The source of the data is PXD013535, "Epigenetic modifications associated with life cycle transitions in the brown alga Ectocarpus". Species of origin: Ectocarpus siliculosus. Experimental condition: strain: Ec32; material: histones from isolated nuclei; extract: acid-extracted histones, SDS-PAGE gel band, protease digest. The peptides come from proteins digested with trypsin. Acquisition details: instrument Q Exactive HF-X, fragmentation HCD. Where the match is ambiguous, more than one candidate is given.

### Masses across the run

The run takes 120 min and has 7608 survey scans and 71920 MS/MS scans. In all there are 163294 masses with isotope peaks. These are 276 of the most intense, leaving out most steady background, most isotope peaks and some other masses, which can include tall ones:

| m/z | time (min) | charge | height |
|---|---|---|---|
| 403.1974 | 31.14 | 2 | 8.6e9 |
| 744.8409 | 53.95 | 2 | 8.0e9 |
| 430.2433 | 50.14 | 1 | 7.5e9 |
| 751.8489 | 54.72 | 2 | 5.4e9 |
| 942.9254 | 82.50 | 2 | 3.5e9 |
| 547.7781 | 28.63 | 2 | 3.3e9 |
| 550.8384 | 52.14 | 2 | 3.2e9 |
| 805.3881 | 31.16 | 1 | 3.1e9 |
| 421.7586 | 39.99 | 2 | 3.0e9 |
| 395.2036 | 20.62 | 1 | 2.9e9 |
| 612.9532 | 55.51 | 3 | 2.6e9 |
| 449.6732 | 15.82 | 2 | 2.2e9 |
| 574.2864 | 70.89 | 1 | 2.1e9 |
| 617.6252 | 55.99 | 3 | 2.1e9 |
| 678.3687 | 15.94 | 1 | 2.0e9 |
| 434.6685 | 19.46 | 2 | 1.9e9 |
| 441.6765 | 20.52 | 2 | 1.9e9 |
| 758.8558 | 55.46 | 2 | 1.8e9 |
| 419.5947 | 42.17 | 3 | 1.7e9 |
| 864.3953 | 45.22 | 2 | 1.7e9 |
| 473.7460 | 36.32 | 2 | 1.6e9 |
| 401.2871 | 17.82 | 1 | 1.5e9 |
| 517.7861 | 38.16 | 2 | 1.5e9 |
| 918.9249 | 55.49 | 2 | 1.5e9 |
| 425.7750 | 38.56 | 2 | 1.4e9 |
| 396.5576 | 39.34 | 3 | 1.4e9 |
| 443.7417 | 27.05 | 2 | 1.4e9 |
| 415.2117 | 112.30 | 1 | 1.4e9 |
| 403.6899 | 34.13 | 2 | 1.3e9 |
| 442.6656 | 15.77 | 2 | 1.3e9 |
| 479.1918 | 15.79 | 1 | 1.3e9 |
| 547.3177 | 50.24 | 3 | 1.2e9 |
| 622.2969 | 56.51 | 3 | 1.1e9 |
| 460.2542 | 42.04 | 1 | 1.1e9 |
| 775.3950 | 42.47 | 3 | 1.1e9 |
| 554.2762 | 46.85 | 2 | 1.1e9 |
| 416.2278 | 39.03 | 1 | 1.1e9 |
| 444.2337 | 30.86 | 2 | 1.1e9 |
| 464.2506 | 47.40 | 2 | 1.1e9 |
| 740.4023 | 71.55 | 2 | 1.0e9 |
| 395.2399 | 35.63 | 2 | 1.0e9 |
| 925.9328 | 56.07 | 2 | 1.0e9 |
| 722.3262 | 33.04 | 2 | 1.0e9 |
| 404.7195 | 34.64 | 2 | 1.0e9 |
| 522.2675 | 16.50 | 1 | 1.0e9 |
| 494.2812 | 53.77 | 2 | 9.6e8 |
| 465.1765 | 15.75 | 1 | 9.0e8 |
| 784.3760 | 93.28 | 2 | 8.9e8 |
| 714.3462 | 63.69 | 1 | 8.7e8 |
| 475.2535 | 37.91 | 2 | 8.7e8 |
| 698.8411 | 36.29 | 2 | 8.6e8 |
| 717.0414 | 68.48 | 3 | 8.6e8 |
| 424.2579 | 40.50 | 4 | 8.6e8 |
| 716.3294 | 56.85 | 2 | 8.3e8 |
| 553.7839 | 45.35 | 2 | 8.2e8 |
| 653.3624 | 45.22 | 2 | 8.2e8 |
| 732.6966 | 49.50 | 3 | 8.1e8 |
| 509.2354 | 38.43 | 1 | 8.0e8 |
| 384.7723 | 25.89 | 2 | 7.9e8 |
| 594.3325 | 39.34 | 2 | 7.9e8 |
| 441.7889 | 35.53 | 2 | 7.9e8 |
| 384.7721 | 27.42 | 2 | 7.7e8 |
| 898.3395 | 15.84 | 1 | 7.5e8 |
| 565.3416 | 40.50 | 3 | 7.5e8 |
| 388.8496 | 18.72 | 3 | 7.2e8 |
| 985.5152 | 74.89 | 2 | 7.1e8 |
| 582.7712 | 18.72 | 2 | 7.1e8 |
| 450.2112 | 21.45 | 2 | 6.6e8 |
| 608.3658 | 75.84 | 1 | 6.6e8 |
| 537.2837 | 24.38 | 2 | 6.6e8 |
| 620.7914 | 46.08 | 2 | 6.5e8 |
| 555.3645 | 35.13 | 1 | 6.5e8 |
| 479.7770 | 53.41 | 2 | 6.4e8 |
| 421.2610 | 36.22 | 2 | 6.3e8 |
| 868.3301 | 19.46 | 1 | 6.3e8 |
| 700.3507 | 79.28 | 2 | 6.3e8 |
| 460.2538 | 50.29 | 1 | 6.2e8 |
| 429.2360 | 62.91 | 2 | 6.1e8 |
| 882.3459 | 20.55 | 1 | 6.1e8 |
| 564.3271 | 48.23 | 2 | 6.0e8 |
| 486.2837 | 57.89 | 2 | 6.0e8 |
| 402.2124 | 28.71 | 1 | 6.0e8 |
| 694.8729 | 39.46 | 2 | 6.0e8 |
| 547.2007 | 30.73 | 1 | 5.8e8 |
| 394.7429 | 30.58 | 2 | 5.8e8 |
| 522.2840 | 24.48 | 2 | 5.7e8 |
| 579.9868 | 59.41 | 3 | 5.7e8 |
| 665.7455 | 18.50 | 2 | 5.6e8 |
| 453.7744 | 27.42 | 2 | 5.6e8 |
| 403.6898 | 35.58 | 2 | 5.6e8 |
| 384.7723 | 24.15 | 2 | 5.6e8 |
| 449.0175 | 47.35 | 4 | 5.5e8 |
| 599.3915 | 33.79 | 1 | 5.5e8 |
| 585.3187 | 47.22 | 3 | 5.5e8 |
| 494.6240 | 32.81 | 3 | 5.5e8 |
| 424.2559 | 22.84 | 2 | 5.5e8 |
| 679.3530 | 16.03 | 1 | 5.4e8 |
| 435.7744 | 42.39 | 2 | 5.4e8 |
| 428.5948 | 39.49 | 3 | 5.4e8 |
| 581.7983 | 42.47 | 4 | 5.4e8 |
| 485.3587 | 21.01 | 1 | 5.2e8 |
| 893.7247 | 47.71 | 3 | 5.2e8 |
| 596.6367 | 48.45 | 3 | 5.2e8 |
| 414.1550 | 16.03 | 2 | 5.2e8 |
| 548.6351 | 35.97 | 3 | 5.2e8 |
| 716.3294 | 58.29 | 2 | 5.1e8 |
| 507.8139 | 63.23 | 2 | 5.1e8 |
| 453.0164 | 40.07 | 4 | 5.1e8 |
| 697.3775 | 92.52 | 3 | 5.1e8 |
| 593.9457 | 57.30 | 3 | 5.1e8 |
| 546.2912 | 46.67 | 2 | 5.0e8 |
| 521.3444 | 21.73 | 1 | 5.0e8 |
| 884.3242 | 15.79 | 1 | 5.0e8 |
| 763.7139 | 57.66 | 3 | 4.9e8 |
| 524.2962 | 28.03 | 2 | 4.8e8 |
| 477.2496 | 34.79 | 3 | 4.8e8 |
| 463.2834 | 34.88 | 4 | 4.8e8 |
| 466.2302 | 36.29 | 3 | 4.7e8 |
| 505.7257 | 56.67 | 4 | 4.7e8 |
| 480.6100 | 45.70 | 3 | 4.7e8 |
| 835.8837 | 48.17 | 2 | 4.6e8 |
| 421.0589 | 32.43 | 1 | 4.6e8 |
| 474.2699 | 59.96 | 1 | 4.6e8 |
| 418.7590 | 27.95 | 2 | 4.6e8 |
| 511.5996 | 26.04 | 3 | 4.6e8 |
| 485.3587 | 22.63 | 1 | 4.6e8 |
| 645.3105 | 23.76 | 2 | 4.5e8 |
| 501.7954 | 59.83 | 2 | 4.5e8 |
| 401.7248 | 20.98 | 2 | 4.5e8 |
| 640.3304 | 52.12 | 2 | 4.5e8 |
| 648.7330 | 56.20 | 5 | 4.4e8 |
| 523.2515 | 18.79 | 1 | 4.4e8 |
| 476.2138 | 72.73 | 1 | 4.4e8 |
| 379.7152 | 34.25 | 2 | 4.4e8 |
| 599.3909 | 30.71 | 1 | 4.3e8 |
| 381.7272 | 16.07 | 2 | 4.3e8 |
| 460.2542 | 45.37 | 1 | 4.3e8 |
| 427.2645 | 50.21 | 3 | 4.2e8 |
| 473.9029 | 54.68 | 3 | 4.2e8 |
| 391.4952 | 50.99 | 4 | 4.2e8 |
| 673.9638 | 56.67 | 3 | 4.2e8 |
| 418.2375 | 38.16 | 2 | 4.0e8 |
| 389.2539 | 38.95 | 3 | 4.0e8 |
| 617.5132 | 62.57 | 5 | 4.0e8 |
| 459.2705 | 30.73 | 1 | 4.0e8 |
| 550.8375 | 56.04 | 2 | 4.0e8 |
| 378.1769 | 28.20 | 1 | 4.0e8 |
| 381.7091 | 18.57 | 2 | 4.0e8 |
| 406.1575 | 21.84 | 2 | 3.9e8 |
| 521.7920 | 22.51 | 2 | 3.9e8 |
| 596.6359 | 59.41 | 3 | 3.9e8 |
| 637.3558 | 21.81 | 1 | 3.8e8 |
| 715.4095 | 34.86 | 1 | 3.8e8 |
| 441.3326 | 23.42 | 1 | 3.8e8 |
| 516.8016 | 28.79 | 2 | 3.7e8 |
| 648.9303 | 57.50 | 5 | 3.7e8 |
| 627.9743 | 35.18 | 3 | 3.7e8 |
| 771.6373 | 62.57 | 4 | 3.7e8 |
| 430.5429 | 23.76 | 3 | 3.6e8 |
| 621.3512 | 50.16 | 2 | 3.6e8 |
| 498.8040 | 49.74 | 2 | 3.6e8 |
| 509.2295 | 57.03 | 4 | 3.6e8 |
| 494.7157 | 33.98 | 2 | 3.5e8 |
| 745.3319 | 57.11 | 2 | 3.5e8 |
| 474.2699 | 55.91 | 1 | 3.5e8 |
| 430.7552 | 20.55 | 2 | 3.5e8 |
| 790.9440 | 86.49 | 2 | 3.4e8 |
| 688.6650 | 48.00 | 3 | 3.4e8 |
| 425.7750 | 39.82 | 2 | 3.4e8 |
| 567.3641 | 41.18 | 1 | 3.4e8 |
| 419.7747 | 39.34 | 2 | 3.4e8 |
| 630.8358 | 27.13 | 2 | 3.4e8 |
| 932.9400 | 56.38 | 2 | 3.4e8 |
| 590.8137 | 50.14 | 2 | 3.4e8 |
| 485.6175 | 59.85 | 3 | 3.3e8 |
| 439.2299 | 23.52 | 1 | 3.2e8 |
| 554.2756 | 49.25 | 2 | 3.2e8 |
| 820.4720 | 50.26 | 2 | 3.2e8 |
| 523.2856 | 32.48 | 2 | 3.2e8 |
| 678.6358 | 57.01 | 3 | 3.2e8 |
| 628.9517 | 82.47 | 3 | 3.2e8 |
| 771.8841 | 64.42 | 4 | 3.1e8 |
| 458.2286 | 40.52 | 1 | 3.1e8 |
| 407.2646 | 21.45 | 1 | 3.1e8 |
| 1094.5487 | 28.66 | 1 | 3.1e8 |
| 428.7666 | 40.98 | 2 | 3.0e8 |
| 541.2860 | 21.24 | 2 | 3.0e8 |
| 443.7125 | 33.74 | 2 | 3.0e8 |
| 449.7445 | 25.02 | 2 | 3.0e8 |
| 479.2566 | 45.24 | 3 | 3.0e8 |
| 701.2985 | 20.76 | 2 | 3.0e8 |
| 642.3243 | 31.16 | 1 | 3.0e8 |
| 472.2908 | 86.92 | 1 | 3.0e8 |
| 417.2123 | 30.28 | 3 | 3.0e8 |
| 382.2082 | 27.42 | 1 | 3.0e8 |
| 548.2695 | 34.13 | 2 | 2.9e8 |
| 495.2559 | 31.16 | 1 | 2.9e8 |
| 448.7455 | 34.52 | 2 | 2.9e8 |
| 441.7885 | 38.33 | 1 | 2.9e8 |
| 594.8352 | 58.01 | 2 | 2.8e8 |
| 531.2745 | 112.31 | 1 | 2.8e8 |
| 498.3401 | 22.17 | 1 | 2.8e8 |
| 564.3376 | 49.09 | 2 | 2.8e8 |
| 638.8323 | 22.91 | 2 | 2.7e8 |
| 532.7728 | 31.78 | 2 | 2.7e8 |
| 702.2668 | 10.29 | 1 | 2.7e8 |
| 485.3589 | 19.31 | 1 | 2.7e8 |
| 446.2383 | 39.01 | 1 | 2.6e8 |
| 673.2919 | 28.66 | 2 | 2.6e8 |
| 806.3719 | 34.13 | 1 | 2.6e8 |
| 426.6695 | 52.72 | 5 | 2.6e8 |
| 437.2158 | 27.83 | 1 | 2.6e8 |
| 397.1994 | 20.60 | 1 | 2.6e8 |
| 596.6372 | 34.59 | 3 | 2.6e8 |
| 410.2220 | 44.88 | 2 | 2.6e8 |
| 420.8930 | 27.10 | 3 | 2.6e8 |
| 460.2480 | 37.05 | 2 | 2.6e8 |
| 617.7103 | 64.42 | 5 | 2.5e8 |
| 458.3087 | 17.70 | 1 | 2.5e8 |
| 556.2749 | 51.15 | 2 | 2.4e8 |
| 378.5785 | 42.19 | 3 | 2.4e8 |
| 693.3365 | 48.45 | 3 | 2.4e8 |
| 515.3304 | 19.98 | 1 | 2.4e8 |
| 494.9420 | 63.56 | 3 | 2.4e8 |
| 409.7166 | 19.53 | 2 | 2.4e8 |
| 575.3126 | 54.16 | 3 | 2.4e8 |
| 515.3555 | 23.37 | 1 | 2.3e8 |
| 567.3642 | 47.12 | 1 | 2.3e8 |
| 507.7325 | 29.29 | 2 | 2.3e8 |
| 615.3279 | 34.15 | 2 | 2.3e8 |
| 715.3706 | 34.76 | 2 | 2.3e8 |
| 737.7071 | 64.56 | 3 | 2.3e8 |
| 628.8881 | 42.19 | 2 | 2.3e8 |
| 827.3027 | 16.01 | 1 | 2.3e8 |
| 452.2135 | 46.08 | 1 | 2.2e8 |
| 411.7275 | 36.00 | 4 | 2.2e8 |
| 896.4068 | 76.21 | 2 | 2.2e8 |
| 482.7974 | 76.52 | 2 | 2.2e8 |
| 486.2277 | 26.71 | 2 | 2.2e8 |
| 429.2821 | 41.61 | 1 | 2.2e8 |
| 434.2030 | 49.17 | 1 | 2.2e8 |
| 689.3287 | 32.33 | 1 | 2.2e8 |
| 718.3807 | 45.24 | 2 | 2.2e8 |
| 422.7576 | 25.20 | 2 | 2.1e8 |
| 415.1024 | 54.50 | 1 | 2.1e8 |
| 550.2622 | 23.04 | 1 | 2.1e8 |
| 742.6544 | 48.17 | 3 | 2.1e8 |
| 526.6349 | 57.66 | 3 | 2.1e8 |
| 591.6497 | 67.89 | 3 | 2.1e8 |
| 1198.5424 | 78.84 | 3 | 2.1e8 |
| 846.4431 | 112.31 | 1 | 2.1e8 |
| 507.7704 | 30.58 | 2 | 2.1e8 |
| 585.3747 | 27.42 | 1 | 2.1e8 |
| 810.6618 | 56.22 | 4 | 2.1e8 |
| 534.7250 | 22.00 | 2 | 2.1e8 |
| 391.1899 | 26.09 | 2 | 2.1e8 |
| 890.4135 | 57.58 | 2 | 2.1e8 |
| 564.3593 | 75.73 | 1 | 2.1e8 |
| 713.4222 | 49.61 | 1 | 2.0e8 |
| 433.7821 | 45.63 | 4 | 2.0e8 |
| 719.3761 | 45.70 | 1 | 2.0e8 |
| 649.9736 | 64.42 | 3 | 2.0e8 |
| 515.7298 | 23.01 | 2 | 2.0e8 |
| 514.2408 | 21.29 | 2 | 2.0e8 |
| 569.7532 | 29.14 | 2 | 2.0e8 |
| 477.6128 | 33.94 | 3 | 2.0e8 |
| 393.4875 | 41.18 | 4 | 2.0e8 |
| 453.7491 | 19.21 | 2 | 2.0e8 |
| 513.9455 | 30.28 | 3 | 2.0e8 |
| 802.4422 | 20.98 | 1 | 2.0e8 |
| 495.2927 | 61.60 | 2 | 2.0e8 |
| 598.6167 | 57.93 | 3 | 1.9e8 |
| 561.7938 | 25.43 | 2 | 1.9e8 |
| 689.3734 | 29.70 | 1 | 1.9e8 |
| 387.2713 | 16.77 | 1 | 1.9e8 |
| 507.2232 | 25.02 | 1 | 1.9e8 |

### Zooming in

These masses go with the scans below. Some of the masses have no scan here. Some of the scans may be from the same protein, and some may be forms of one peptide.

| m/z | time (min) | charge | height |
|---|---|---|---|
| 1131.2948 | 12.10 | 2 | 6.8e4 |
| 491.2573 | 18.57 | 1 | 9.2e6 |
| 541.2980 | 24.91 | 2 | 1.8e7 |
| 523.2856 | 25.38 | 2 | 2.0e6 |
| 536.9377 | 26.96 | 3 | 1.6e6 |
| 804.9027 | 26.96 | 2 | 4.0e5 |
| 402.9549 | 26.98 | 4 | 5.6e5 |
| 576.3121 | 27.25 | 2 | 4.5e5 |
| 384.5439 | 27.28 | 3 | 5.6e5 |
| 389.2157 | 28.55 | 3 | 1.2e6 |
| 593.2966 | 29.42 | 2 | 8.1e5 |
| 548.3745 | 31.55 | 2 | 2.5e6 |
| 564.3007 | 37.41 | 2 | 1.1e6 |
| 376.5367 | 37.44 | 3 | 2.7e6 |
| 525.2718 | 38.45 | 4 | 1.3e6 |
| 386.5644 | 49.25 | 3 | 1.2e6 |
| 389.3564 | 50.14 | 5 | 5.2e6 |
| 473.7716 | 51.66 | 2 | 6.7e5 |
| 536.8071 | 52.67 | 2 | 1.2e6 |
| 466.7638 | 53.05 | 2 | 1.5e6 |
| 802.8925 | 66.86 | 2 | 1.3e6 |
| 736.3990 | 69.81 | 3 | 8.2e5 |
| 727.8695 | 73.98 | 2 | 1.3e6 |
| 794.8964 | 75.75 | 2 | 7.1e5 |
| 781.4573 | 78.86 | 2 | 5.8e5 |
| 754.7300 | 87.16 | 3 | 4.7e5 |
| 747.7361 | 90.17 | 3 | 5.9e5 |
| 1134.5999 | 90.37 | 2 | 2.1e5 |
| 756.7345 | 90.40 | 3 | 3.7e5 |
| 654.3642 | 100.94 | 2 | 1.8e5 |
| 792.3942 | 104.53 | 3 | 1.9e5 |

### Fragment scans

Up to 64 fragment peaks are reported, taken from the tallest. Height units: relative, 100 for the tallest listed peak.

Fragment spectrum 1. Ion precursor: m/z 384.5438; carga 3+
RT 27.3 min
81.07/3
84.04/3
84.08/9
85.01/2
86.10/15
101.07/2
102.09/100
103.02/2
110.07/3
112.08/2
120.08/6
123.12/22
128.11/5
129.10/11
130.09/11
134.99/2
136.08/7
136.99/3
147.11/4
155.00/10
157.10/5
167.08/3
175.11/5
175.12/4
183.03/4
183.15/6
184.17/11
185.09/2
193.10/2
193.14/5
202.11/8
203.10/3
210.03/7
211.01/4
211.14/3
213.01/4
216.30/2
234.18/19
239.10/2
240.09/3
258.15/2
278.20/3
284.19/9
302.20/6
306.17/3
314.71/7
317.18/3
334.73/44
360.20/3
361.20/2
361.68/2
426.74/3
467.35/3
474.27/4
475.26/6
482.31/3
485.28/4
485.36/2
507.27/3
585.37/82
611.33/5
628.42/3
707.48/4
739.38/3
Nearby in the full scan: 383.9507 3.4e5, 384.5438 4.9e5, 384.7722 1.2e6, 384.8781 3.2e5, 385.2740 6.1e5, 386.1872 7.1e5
Best hit: TTPLQHGLER
Posterior probability: 0.90
Protein: EF-hand domain-containing protein (Esi_0023_0082, D8LIW6)
Assignments:
175.12 y1+
474.27 y4+
611.33 y5+
306.17 y5++
739.38 y6+
426.74 y7++
475.26 y8++
317.18 y8+++
203.10 b2+
361.20 y6-H2O++
361.68 y6-NH3++
185.09 b2-H2O+
175.11 a2+
84.04 imm E-H2O
86.10 imm L/I
101.07 imm Q
110.07 imm H

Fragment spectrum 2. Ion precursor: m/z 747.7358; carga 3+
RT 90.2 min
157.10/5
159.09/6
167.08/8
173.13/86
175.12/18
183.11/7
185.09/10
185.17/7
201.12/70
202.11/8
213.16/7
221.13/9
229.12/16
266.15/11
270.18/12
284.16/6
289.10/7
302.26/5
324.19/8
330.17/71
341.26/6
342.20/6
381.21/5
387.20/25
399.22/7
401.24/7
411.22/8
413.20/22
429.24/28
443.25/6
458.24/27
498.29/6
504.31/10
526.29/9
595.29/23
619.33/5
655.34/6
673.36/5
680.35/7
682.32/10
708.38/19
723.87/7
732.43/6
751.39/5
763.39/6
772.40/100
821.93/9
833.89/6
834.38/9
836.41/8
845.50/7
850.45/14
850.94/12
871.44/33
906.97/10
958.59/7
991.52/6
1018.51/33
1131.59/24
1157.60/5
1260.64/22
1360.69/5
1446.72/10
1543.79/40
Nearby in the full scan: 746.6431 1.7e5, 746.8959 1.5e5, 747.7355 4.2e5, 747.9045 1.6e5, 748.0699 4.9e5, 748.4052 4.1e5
Best hit: SIEVLGVPSVELFYLHAPDR
Posterior probability: 0.99
Protein: NADP-dependent oxidoreductase domain-containing protein (Esi_0341_0018, D7FYC6)
Assignments:
175.12 y1+
387.20 y3+
458.24 y4+
595.29 y5+
708.38 y6+
871.44 y7+
1018.51 y8+
1131.59 y9+
1260.64 y10+
680.35 y11++
1446.72 y12+
723.87 y12++
1543.79 y13+
772.40 y13++
821.93 y14++
850.45 y15++
201.12 b2+
330.17 b3+
429.24 b4+
763.39 y13-H2O++
183.11 b2-H2O+
411.22 b4-H2O+
173.13 a2+
401.24 a4+
157.10 internal-GV
167.08 internal-PS-H2O
185.09 internal-PS
185.17 internal-VL-CO
213.16 internal-VL
229.12 internal-EV
266.15 internal-VPS-H2O
270.18 internal-VLG
284.16 internal-VPS
324.19 internal-IEV-H2O
342.20 internal-IEV
399.22 internal-EVLG
413.20 internal-PSVE
526.29 internal-PSVEL
673.36 internal-PSVELF

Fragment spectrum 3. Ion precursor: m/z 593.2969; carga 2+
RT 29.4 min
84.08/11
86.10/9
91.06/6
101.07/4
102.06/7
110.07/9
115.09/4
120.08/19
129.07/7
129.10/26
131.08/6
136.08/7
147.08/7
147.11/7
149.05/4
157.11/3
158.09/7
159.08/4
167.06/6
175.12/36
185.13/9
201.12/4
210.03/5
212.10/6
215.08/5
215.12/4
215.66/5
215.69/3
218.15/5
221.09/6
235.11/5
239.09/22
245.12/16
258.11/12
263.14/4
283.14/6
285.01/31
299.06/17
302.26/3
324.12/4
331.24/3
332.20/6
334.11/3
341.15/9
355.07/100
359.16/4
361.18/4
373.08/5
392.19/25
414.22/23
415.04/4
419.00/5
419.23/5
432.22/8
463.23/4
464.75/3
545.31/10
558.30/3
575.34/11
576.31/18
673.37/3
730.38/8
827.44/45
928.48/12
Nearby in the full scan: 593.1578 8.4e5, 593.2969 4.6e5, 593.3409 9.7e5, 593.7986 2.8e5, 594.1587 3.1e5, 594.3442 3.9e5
Best hit: EQTPGQLAGER
Posterior probability: 0.99
Protein: EF-hand domain-containing protein (Esi_0023_0082, D8LIW6)
Assignments:
175.12 y1+
361.18 y3+
432.22 y4+
545.31 y5+
673.37 y6+
730.38 y7+
827.44 y8+
414.22 y8++
928.48 y9+
464.75 y9++
258.11 b2+
359.16 b3+
157.11 y1-H2O+
158.09 y1-NH3+
341.15 b3-H2O+
102.06 a1+
283.14 internal-PGQ
86.10 imm L/I
101.07 imm Q

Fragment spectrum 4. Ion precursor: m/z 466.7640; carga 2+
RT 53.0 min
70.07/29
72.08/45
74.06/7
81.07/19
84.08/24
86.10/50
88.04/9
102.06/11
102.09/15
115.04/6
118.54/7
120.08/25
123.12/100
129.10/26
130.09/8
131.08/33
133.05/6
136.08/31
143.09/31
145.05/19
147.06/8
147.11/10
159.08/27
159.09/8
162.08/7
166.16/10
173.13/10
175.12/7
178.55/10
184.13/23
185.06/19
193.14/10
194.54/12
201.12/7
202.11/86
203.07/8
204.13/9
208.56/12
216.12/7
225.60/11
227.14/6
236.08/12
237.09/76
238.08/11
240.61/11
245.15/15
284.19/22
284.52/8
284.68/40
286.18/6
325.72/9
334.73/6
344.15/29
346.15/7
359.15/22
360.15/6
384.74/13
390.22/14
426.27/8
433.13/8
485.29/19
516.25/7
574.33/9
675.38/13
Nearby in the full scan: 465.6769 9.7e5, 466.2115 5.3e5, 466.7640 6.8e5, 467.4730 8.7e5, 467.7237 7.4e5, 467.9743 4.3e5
Best hit: not identified

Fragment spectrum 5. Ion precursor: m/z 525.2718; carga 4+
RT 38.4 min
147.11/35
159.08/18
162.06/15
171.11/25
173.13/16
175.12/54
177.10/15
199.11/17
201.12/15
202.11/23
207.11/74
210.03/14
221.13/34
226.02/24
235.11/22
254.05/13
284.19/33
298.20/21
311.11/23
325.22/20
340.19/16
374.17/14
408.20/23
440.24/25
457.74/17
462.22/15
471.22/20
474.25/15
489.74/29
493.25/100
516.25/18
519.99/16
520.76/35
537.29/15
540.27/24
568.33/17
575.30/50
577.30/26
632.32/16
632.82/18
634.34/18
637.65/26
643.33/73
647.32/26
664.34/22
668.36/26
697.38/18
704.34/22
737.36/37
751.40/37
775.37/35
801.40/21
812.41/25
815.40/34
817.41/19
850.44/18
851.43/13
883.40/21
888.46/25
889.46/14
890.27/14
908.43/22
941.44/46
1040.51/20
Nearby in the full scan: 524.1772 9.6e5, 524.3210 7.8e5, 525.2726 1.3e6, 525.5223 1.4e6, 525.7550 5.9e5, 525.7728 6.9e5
Best hit: GIYRTPEQLVEDEKQHR
Posterior probability: 0.99
Protein: EF-hand domain-containing protein (Esi_0023_0082, D8LIW6)
Assignments:
175.12 y1+
440.24 y3+
568.33 y4+
697.38 y5+
812.41 y6+
941.44 y7+
471.22 y7++
1040.51 y8+
520.76 y8++
577.30 y9++
643.33 y15+++
171.11 b2+
817.41 b7+
340.19 y5-H2O++
462.22 y7-H2O++
632.32 y10-H2O++
632.82 y10-NH3++

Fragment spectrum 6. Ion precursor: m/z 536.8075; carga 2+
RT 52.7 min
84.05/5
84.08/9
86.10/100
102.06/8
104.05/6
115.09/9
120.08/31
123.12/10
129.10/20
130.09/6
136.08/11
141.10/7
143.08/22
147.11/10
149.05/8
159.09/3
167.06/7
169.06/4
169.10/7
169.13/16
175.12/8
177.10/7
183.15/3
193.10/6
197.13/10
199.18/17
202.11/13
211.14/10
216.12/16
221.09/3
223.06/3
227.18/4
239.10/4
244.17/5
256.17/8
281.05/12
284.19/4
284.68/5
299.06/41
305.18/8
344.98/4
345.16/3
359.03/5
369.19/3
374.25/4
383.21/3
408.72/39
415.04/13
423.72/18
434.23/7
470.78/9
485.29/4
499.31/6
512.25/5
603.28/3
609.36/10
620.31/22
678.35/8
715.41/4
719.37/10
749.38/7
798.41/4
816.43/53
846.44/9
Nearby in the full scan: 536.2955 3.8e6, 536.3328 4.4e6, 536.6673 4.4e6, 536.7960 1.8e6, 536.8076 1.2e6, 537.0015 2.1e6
Best hit: LIPAFEASPK
Posterior probability: 0.98
Protein: V-type proton ATPase subunit (Esi_0000_0121, D8LAZ9)
Assignments:
147.11 y1+
244.17 y2+
678.35 y6+
749.38 y7+
846.44 y8+
423.72 y8++
227.18 b2+
129.10 y1-H2O+
130.09 y1-NH3+
199.18 a2+
603.28 internal-PAFEAS
84.05 imm E-H2O
84.08 imm K-NH3
86.10 imm L/I
102.06 imm E
120.08 imm F
Likely co-fragmented peptide: AALPVWEGTK, 2+, precursor 536.30. Ions: b2+ 143.08, b3+ 256.17, y3+ 305.18, y4+ 434.23, y5+ 620.31, y6+ 719.37, y7+ 816.43

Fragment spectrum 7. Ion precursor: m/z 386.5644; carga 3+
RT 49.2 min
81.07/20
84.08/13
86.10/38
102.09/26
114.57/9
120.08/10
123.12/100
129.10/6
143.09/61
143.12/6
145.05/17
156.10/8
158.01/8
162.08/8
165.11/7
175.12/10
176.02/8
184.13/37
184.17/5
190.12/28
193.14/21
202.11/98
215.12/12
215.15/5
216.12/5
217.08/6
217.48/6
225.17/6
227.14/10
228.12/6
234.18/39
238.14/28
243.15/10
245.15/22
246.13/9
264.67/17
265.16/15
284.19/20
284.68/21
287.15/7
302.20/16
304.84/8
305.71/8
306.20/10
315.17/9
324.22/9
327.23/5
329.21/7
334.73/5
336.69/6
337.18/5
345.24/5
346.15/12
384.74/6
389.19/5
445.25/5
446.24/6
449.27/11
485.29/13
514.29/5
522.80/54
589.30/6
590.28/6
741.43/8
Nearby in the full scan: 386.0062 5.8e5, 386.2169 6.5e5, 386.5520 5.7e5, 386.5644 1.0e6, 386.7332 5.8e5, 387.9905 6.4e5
Best hit: LFRPELNIR
Posterior probability: 0.90
Protein: Branched-chain-amino-acid aminotransferase (BCAT3, D8LT77)
Assignments:
175.12 y1+
741.43 y6+
449.27 y7++
522.80 y8++
514.29 y8-NH3++
243.15 b2-H2O+
86.10 imm L/I
120.08 imm F

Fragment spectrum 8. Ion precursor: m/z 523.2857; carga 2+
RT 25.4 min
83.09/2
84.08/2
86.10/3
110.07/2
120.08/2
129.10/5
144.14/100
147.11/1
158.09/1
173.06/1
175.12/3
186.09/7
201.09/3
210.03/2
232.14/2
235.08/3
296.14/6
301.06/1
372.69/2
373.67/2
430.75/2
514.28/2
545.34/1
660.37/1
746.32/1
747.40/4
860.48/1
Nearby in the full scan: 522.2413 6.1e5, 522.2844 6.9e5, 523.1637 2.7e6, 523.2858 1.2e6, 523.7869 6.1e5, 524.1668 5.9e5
Best hit: ANISDLKER
Posterior probability: 0.99
Protein: EF-hand domain-containing protein (Esi_0023_0082, D8LIW6)
Assignments:
175.12 y1+
545.34 y4+
660.37 y5+
747.40 y6+
860.48 y7+
430.75 y7++
186.09 b2+
158.09 a2+
514.28 p-H2O++
84.08 imm K-NH3
86.10 imm L/I

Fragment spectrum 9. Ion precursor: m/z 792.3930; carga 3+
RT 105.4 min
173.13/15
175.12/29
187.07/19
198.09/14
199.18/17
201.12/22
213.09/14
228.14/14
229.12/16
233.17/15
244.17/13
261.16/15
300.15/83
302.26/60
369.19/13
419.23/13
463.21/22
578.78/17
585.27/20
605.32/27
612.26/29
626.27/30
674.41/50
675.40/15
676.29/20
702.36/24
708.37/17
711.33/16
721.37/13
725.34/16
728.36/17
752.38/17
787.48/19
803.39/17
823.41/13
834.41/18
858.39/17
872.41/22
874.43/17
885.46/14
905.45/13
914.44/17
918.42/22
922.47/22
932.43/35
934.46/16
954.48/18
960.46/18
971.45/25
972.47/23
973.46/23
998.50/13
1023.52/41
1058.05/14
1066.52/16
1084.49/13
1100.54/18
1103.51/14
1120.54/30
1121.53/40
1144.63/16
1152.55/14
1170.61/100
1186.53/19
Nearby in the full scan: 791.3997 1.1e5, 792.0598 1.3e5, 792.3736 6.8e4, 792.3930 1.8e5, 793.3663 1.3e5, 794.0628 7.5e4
Best hit: not identified

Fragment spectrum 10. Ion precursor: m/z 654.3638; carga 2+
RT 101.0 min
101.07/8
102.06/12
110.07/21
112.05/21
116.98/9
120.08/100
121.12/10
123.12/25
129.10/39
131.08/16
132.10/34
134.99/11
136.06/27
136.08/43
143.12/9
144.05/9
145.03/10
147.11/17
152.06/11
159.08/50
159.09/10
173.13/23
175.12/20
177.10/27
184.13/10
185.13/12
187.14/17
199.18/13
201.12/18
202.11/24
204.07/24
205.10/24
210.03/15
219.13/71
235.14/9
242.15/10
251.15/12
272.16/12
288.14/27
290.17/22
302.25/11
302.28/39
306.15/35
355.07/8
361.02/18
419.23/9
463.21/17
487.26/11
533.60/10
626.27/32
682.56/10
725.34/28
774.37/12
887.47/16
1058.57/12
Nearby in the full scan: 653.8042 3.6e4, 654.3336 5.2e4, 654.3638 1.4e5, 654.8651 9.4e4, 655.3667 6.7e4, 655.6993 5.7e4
Best hit: GFTLSSAQLIASL
Posterior probability: 0.90
Protein: EF-hand domain-containing protein (Esi_0023_0082, D8LIW6)
Assignments:
132.10 y1+
219.13 y2+
290.17 y3+
205.10 b2+
306.15 b3+
419.23 b4+
201.12 y2-H2O+
272.16 y3-H2O+
288.14 b3-H2O+
887.47 b9-H2O+
177.10 a2+
101.07 imm Q
120.08 imm F

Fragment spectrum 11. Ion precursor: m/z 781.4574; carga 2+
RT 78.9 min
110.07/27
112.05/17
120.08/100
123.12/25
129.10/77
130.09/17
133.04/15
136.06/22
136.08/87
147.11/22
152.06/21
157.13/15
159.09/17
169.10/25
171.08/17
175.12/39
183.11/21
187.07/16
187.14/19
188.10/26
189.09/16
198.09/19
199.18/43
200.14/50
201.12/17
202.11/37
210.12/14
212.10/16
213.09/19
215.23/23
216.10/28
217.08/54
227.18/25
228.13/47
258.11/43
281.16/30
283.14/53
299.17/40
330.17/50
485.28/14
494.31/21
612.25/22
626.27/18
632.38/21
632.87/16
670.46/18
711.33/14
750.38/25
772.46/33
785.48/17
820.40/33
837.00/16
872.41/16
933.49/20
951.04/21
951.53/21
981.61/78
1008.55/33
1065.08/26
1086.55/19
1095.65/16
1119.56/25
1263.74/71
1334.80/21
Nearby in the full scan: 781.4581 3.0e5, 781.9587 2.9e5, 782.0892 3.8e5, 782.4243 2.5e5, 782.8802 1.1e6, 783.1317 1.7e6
Best hit: QVAPANPVDLVLVAR
Posterior probability: 0.99
Protein: Sepiapterin reductase (Esi_0207_0033, D7FQR4)
Assignments:
175.12 y1+
670.46 y6+
785.48 y7+
981.61 y9+
1095.65 y10+
1263.74 y12+
632.38 y12++
1334.80 y13+
228.13 b2+
299.17 b3+
210.12 b2-H2O+
281.16 b3-H2O+
200.14 a2+
772.46 p-H2O++
283.14 internal-PAN

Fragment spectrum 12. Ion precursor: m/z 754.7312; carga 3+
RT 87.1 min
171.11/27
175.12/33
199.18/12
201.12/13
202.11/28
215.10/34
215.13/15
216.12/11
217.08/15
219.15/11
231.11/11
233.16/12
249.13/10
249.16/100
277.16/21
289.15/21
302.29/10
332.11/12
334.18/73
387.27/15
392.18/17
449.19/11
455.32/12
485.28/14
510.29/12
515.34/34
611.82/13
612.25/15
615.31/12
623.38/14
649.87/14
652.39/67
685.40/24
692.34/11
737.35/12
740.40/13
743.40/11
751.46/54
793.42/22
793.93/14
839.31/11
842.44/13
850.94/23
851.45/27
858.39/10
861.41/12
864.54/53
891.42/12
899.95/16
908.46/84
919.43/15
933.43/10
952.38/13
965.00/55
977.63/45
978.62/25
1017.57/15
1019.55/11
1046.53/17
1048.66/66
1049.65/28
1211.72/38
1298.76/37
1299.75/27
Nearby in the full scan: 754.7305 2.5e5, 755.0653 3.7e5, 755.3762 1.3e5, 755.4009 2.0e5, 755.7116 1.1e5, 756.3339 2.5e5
Best hit: GIYIDDTDASYALLVHQVLR
Posterior probability: 0.99
Protein: EF-hand domain-containing protein (Esi_0023_0082, D8LIW6)
Assignments:
175.12 y1+
387.27 y3+
515.34 y4+
652.39 y5+
751.46 y6+
864.54 y7+
977.63 y8+
1048.66 y9+
1211.72 y10+
1298.76 y11+
649.87 y11++
685.40 y12++
850.94 y15++
908.46 y16++
965.00 y17++
1046.53 y18++
171.11 b2+
334.18 b3+
842.44 y15-NH3++
899.95 y16-NH3++
217.08 internal-DT
249.16 internal-IY-CO
277.16 internal-IY
332.11 internal-DDT
392.18 internal-YID
851.45 y15++ isotope

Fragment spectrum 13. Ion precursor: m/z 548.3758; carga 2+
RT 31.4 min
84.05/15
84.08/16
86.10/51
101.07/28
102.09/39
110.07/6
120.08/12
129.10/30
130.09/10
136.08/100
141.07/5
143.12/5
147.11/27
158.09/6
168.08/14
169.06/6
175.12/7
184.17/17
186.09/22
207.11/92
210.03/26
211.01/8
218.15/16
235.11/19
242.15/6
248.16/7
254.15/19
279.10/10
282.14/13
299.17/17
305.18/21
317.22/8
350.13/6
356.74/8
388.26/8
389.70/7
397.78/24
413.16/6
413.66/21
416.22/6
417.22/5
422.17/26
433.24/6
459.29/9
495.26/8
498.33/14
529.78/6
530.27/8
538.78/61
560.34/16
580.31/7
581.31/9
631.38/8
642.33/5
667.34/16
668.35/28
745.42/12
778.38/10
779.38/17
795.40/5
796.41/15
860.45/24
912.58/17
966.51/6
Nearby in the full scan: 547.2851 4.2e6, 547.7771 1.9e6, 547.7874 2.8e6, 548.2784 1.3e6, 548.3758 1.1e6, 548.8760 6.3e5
Best hit: unassigned
Several fragments fit a peptide of similar m/z: AYDNATAAVAK, 2+, precursor 547.78. Ions: y1+ 147.11, y2+ 218.15, b2+ 235.11, y3+ 317.22, b3+ 350.13, y4+ 388.26, y5+ 459.29, y6+ 560.34, y7+ 631.38, y8+ 745.42, y9+ 860.45

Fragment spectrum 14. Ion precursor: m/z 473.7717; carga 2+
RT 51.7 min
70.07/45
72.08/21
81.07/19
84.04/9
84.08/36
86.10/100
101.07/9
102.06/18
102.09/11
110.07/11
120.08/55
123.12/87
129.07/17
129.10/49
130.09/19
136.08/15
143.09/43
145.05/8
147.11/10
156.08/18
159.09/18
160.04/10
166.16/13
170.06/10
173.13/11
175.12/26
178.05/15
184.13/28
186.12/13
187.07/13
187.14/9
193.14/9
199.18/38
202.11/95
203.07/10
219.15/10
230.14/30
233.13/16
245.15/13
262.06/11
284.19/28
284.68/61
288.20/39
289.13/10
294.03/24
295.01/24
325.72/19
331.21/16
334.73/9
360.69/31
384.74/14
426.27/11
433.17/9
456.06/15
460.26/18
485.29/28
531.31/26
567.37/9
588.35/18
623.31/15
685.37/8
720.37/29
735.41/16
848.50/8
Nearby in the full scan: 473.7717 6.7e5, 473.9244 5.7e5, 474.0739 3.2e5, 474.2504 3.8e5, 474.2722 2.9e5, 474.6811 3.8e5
Best hit: ILPYGDLR
Posterior probability: 0.80
Protein: Branched-chain-amino-acid aminotransferase (BCAT3, D8LT77), if the peptide is right
Assignments:
175.12 y1+
288.20 y2+
623.31 y5+
720.37 y6+
360.69 y6++
199.18 a2+
433.17 internal-PYGD
70.07 imm P
86.10 imm L/I
136.08 imm Y
Likely co-fragmented peptide: AGEEGKLFGSIGVR, 3+, precursor 473.92. Ions: b2+ 129.07, y3+ 331.21, y6+ 588.35, y7+ 735.41, y8+ 848.50

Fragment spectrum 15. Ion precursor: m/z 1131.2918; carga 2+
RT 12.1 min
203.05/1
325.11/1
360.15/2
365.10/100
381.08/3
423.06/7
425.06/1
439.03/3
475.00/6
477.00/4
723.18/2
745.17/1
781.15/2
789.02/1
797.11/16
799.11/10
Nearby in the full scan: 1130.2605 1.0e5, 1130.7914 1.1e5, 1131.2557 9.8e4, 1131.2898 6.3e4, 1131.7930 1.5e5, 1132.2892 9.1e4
Best hit: none found

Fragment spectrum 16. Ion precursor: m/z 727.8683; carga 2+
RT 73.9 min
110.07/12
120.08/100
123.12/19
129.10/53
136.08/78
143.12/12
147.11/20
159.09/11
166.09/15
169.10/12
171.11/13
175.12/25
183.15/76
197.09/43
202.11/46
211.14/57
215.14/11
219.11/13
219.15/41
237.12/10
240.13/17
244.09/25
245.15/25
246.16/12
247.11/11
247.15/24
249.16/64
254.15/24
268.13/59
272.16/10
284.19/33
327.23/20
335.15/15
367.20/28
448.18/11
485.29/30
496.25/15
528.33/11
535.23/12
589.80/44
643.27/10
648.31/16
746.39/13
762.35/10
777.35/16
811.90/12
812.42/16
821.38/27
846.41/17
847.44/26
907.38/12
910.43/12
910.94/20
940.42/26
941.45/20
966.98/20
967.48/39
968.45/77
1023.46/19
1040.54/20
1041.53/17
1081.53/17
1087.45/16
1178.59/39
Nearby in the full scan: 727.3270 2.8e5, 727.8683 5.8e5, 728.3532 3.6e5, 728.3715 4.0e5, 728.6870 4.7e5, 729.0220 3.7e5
Best hit: YIPLFSENASWK
Posterior probability: 0.90
Protein: V-type proton ATPase subunit (Esi_0000_0121, D8LAZ9)
Assignments:
147.11 y1+
821.38 y7+
968.45 y8+
1081.53 y9+
1178.59 y10+
589.80 y10++
129.10 y1-H2O+
249.16 a2+
120.08 imm F
136.08 imm Y
159.09 imm W
Likely co-fragmented peptide: AGDFGIVM[Oxidation]EDTAITHLSFSR, 3+, precursor 728.35. Ions: y1+ 175.12, b3+ 244.09, b5+ 448.18, y4+ 496.25, y6+ 746.39, y7+ 847.44

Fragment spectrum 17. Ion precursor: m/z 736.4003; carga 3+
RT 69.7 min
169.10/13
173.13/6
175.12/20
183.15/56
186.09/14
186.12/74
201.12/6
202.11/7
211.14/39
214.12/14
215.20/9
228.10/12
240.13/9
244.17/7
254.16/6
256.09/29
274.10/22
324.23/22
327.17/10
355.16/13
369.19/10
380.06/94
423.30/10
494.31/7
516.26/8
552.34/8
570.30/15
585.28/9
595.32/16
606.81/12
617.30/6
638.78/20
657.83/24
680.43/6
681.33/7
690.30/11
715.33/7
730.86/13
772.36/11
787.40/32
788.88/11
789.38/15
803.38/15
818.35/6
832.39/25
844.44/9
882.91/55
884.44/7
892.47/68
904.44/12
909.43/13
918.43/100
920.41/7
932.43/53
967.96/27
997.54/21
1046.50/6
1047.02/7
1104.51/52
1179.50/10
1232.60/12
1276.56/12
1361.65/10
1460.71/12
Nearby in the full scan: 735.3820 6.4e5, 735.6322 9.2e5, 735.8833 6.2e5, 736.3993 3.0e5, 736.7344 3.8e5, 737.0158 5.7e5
Best hit: NVPIPIIVEKPDNFNQVDR
Posterior probability: 0.90
Protein: Light-independent protochlorophyllide reductase subunit N (chlN, D1J7A7)
Assignments:
175.12 y1+
1104.51 y9+
1232.60 y10+
1361.65 y11+
681.33 y11++
1460.71 y12+
730.86 y12++
787.40 y13++
892.47 y15++
997.54 y17++
214.12 b2+
186.12 a2+
324.23 internal-IPI
423.30 internal-PIIV
552.34 internal-PIIVE
680.43 internal-PIIVEK

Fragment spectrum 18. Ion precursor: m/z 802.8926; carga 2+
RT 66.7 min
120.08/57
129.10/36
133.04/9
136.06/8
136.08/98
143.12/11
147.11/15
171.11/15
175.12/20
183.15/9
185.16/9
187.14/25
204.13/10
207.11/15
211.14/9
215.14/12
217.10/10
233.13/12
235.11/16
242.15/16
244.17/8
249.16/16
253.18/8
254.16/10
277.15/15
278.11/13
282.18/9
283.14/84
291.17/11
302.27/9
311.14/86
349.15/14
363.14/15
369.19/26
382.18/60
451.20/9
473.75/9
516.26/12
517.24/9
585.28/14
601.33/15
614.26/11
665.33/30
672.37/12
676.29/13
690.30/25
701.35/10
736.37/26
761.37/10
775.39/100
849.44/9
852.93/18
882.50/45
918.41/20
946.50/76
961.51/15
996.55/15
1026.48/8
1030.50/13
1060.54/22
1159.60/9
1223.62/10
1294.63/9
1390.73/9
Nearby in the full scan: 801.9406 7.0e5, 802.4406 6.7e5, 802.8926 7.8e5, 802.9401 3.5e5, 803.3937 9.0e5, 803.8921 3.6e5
Best hit: FYAYNPLAGGM[Oxidation]LSGK
Posterior probability: 0.99
Protein: NADP-dependent oxidoreductase domain-containing protein (Esi_0341_0018, D7FYC6)
Assignments:
147.11 y1+
204.13 y2+
291.17 y3+
665.33 y7+
736.37 y8+
946.50 y10+
473.75 y10++
1060.54 y11+
1223.62 y12+
311.14 b2+
382.18 b3+
129.10 y1-H2O+
601.33 y7-CH4SO+
882.50 y10-CH4SO+
996.55 y11-CH4SO+
283.14 a2+
183.15 internal-PL-CO
207.11 internal-YA-CO
211.14 internal-PL
235.11 internal-YA
242.15 internal-LAG
278.11 internal-YN
282.18 internal-PLA
349.15 internal-AYN
120.08 imm F
136.08 imm Y

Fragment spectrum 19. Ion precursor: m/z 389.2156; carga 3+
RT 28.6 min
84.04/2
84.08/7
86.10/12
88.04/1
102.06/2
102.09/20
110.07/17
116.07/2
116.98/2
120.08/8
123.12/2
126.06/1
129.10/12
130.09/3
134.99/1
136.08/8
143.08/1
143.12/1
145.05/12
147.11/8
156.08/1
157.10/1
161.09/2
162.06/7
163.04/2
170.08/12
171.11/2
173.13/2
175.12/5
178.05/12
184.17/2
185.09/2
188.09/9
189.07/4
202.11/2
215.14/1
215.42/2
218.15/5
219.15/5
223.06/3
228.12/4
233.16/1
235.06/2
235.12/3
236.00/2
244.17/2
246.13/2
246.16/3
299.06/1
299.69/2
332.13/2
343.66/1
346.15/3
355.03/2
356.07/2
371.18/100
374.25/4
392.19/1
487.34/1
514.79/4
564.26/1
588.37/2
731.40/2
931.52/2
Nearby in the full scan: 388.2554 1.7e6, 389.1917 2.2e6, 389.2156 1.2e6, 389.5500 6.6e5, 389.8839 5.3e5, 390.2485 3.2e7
Best hit: HPSLDELKAR
Posterior probability: 0.99
Protein: EF-hand domain-containing protein (Esi_0023_0082, D8LIW6)
Assignments:
175.12 y1+
246.16 y2+
374.25 y3+
487.34 y4+
244.17 y4++
731.40 y6+
931.52 y8+
514.79 y9++
235.12 b2+
299.69 y5-H2O++
84.04 imm E-H2O
84.08 imm K-NH3
86.10 imm L/I
88.04 imm D
102.06 imm E
110.07 imm H

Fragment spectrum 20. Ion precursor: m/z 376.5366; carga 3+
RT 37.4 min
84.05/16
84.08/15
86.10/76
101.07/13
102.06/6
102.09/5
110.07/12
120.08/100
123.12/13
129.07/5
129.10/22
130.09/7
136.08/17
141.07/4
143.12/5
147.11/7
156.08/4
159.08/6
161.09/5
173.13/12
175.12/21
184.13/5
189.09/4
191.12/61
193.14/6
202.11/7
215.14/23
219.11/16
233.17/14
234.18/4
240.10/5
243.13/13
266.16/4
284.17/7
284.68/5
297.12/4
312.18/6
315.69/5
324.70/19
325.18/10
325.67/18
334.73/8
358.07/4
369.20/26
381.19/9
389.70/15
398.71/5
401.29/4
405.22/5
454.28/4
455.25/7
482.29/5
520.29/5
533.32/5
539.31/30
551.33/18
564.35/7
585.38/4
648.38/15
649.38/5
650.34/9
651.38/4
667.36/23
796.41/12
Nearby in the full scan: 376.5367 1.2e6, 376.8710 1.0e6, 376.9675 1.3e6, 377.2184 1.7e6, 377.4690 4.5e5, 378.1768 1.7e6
Best hit: AFLEQGLGHR
Posterior probability: 0.99
Protein: EF-hand domain-containing protein (Esi_0023_0082, D8LIW6)
Assignments:
175.12 y1+
312.18 y2+
369.20 y3+
482.29 y4+
539.31 y5+
667.36 y6+
796.41 y7+
398.71 y7++
455.25 y8++
219.11 b2+
650.34 y6-NH3+
325.67 y6-NH3++
389.70 y7-H2O++
191.12 a2+
215.14 internal-LE-CO
243.13 internal-LE
84.05 imm E-H2O
86.10 imm L/I
101.07 imm Q
102.06 imm E
110.07 imm H
120.08 imm F

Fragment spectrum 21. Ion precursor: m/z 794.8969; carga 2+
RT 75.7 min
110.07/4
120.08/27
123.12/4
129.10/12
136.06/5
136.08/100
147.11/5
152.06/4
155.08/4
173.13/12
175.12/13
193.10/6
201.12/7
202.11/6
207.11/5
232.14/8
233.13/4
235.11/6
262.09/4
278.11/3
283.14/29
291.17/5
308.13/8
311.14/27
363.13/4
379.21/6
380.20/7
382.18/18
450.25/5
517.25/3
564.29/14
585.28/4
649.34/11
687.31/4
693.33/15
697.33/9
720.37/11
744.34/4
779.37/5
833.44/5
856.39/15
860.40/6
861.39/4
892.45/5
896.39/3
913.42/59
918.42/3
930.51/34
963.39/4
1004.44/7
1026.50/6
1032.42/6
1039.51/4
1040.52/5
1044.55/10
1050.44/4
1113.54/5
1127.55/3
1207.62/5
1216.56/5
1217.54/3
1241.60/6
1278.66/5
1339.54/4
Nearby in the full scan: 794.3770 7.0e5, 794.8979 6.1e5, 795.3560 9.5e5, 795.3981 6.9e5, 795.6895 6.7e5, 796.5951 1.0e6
Against scan 18, this peptide measures about 15.99 Da lighter. Shared peaks include scan 18's b2+, b3+, y1+ and y3+. Moved by the same mass: scan 18's y7+ to 649.34, y8+ to 720.37, y10+ to 930.51, y11+ to 1044.55, y12+ to 1207.62.
Best hit: FYAYNPLAGGMLSGK
Posterior probability: 0.99
Protein: NADP-dependent oxidoreductase domain-containing protein (Esi_0341_0018, D7FYC6)
Assignments:
147.11 y1+
291.17 y3+
649.34 y7+
720.37 y8+
930.51 y10+
1044.55 y11+
1207.62 y12+
1278.66 y13+
311.14 b2+
382.18 b3+
129.10 y1-H2O+
283.14 a2+
173.13 internal-LS-CO
201.12 internal-LS
207.11 internal-YA-CO
235.11 internal-YA
278.11 internal-YN
120.08 imm F
136.08 imm Y

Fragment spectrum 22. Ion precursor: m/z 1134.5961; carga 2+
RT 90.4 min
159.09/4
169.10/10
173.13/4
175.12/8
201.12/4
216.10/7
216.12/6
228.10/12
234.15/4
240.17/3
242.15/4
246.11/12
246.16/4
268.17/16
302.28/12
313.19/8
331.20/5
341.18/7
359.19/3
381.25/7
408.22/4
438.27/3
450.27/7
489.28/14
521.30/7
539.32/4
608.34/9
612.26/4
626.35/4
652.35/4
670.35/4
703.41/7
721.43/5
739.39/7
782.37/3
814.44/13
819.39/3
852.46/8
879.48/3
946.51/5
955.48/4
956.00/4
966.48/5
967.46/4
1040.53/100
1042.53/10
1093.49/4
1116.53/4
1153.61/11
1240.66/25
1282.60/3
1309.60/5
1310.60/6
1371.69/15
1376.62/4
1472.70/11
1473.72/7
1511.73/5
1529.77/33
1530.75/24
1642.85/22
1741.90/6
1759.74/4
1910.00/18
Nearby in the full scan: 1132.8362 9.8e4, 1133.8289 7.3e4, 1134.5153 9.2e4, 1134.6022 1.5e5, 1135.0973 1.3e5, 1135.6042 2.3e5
Best hit: SASIPAVLGTMSIPEPLDTAAAR
Posterior probability: 0.99
Protein: NADP-dependent oxidoreductase domain-containing protein (Esi_0341_0018, D7FYC6)
Assignments:
175.12 y1+
246.16 y2+
489.28 y5+
814.44 y8+
1040.53 y10+
1153.61 y11+
1240.66 y12+
1371.69 y13+
1529.77 y15+
1642.85 y16+
1741.90 y17+
1910.00 y19+
246.11 b3+
359.19 b4+
626.35 b7+
1511.73 y15-H2O+
946.51 y19-H2O++
228.10 b3-H2O+
341.18 b4-H2O+
608.34 b7-H2O+
721.43 b8-H2O+
331.20 a4+
169.10 internal-PA
173.13 internal-SI-CO
201.12 internal-SI
268.17 internal-PAV
381.25 internal-IPAV
438.27 internal-PAVLG
539.32 internal-PAVLGT

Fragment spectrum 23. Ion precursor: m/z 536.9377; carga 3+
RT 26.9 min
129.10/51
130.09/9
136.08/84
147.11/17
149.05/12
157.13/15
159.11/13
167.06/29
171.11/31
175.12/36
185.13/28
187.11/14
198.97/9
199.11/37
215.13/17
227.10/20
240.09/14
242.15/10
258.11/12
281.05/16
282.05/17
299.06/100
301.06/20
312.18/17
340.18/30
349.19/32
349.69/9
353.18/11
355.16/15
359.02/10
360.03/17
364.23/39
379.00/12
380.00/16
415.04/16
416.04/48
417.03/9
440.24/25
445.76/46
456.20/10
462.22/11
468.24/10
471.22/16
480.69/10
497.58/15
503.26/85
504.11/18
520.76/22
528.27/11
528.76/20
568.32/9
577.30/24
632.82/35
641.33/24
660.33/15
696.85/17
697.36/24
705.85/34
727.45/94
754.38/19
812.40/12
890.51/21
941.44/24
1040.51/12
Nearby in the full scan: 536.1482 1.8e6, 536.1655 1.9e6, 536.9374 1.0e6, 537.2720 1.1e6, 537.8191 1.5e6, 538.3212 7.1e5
Against scan 5, the neutral mass is about 489.27 Da lighter. Shared peaks include scan 5's y1+, y3+, y6+, y7+, y7++, y8+, y8++ and y9++.
Best hit: TPEQLVEDEKQHR
Posterior probability: 0.99
Protein: EF-hand domain-containing protein (Esi_0023_0082, D8LIW6)
Assignments:
175.12 y1+
312.18 y2+
440.24 y3+
349.19 y5++
812.40 y6+
941.44 y7+
471.22 y7++
1040.51 y8+
520.76 y8++
577.30 y9++
641.33 y10++
705.85 y11++
754.38 y12++
503.26 y12+++
199.11 b2+
456.20 b4+
340.18 y5-H2O++
462.22 y7-H2O++
632.82 y10-NH3++
696.85 y11-H2O++
171.11 a2+
355.16 internal-PEQ
468.24 internal-PEQL
697.36 y11-H2O++ isotope

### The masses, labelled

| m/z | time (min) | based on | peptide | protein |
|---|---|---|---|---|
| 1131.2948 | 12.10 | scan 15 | unknown | - |
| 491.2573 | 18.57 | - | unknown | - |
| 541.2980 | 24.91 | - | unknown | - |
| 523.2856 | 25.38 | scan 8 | ANISDLKER | EF-hand domain-containing protein (D8LIW6) |
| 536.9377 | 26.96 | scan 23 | TPEQLVEDEKQHR | EF-hand domain-containing protein (D8LIW6) |
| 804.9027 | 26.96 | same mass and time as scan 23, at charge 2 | TPEQLVEDEKQHR | EF-hand domain-containing protein (D8LIW6) |
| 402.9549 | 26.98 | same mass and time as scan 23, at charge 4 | TPEQLVEDEKQHR | EF-hand domain-containing protein (D8LIW6) |
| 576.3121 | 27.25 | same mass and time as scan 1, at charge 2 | TTPLQHGLER | EF-hand domain-containing protein (D8LIW6) |
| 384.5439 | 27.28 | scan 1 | TTPLQHGLER | EF-hand domain-containing protein (D8LIW6) |
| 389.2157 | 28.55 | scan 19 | HPSLDELKAR | EF-hand domain-containing protein (D8LIW6) |
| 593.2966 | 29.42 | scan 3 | EQTPGQLAGER | EF-hand domain-containing protein (D8LIW6) |
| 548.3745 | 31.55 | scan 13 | unknown | - |
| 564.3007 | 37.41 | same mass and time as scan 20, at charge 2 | AFLEQGLGHR | EF-hand domain-containing protein (D8LIW6) |
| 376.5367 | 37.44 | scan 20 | AFLEQGLGHR | EF-hand domain-containing protein (D8LIW6) |
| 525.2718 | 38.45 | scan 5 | GIYRTPEQLVEDEKQHR | EF-hand domain-containing protein (D8LIW6) |
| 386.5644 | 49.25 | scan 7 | LFRPELNIR | BCAT3 |
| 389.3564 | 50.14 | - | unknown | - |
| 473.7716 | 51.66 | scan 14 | ILPYGDLR (uncertain) | BCAT3, if the peptide is right |
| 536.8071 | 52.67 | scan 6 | LIPAFEASPK | V-type proton ATPase subunit (D8LAZ9) |
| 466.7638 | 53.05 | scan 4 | unknown | - |
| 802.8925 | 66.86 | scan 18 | FYAYNPLAGGM[Oxidation]LSGK | NADP-dependent oxidoreductase domain-containing protein (D7FYC6) |
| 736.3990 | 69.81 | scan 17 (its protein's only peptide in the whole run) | NVPIPIIVEKPDNFNQVDR | chlN (rests on one peptide) |
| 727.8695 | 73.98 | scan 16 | YIPLFSENASWK | V-type proton ATPase subunit (D8LAZ9) |
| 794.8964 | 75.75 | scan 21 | FYAYNPLAGGMLSGK | NADP-dependent oxidoreductase domain-containing protein (D7FYC6) |
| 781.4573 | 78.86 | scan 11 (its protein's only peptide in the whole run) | QVAPANPVDLVLVAR | Sepiapterin reductase (D7FQR4) (rests on one peptide) |
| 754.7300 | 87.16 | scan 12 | GIYIDDTDASYALLVHQVLR | EF-hand domain-containing protein (D8LIW6) |
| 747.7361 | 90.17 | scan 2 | SIEVLGVPSVELFYLHAPDR | NADP-dependent oxidoreductase domain-containing protein (D7FYC6) |
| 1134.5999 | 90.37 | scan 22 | SASIPAVLGTMSIPEPLDTAAAR | NADP-dependent oxidoreductase domain-containing protein (D7FYC6) |
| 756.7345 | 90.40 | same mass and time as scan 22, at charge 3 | SASIPAVLGTMSIPEPLDTAAAR | NADP-dependent oxidoreductase domain-containing protein (D7FYC6) |
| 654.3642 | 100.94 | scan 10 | GFTLSSAQLIASL | EF-hand domain-containing protein (D8LIW6) |
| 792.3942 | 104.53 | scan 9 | unknown | - |

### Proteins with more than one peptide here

- Scans 1, 3, 5, 8, 10, 12, 19, 20 and 23: 9 peptides of EF-hand domain-containing protein (Esi_0023_0082, D8LIW6). These scans cover residues 257-267, 313-339, 343-361, 937-946, 1446-1465 and 1469-1481 of its 1481 residues.
- Scans 2, 18, 21 and 22: 3 peptides of NADP-dependent oxidoreductase domain-containing protein (Esi_0341_0018, D7FYC6). These scans cover residues 24-46, 120-139 and 216-230 of its 348 residues.
- Scans 6 and 16: 2 peptides of V-type proton ATPase subunit (Esi_0000_0121, D8LAZ9). These scans cover residues 149-158 and 378-389 of its 396 residues.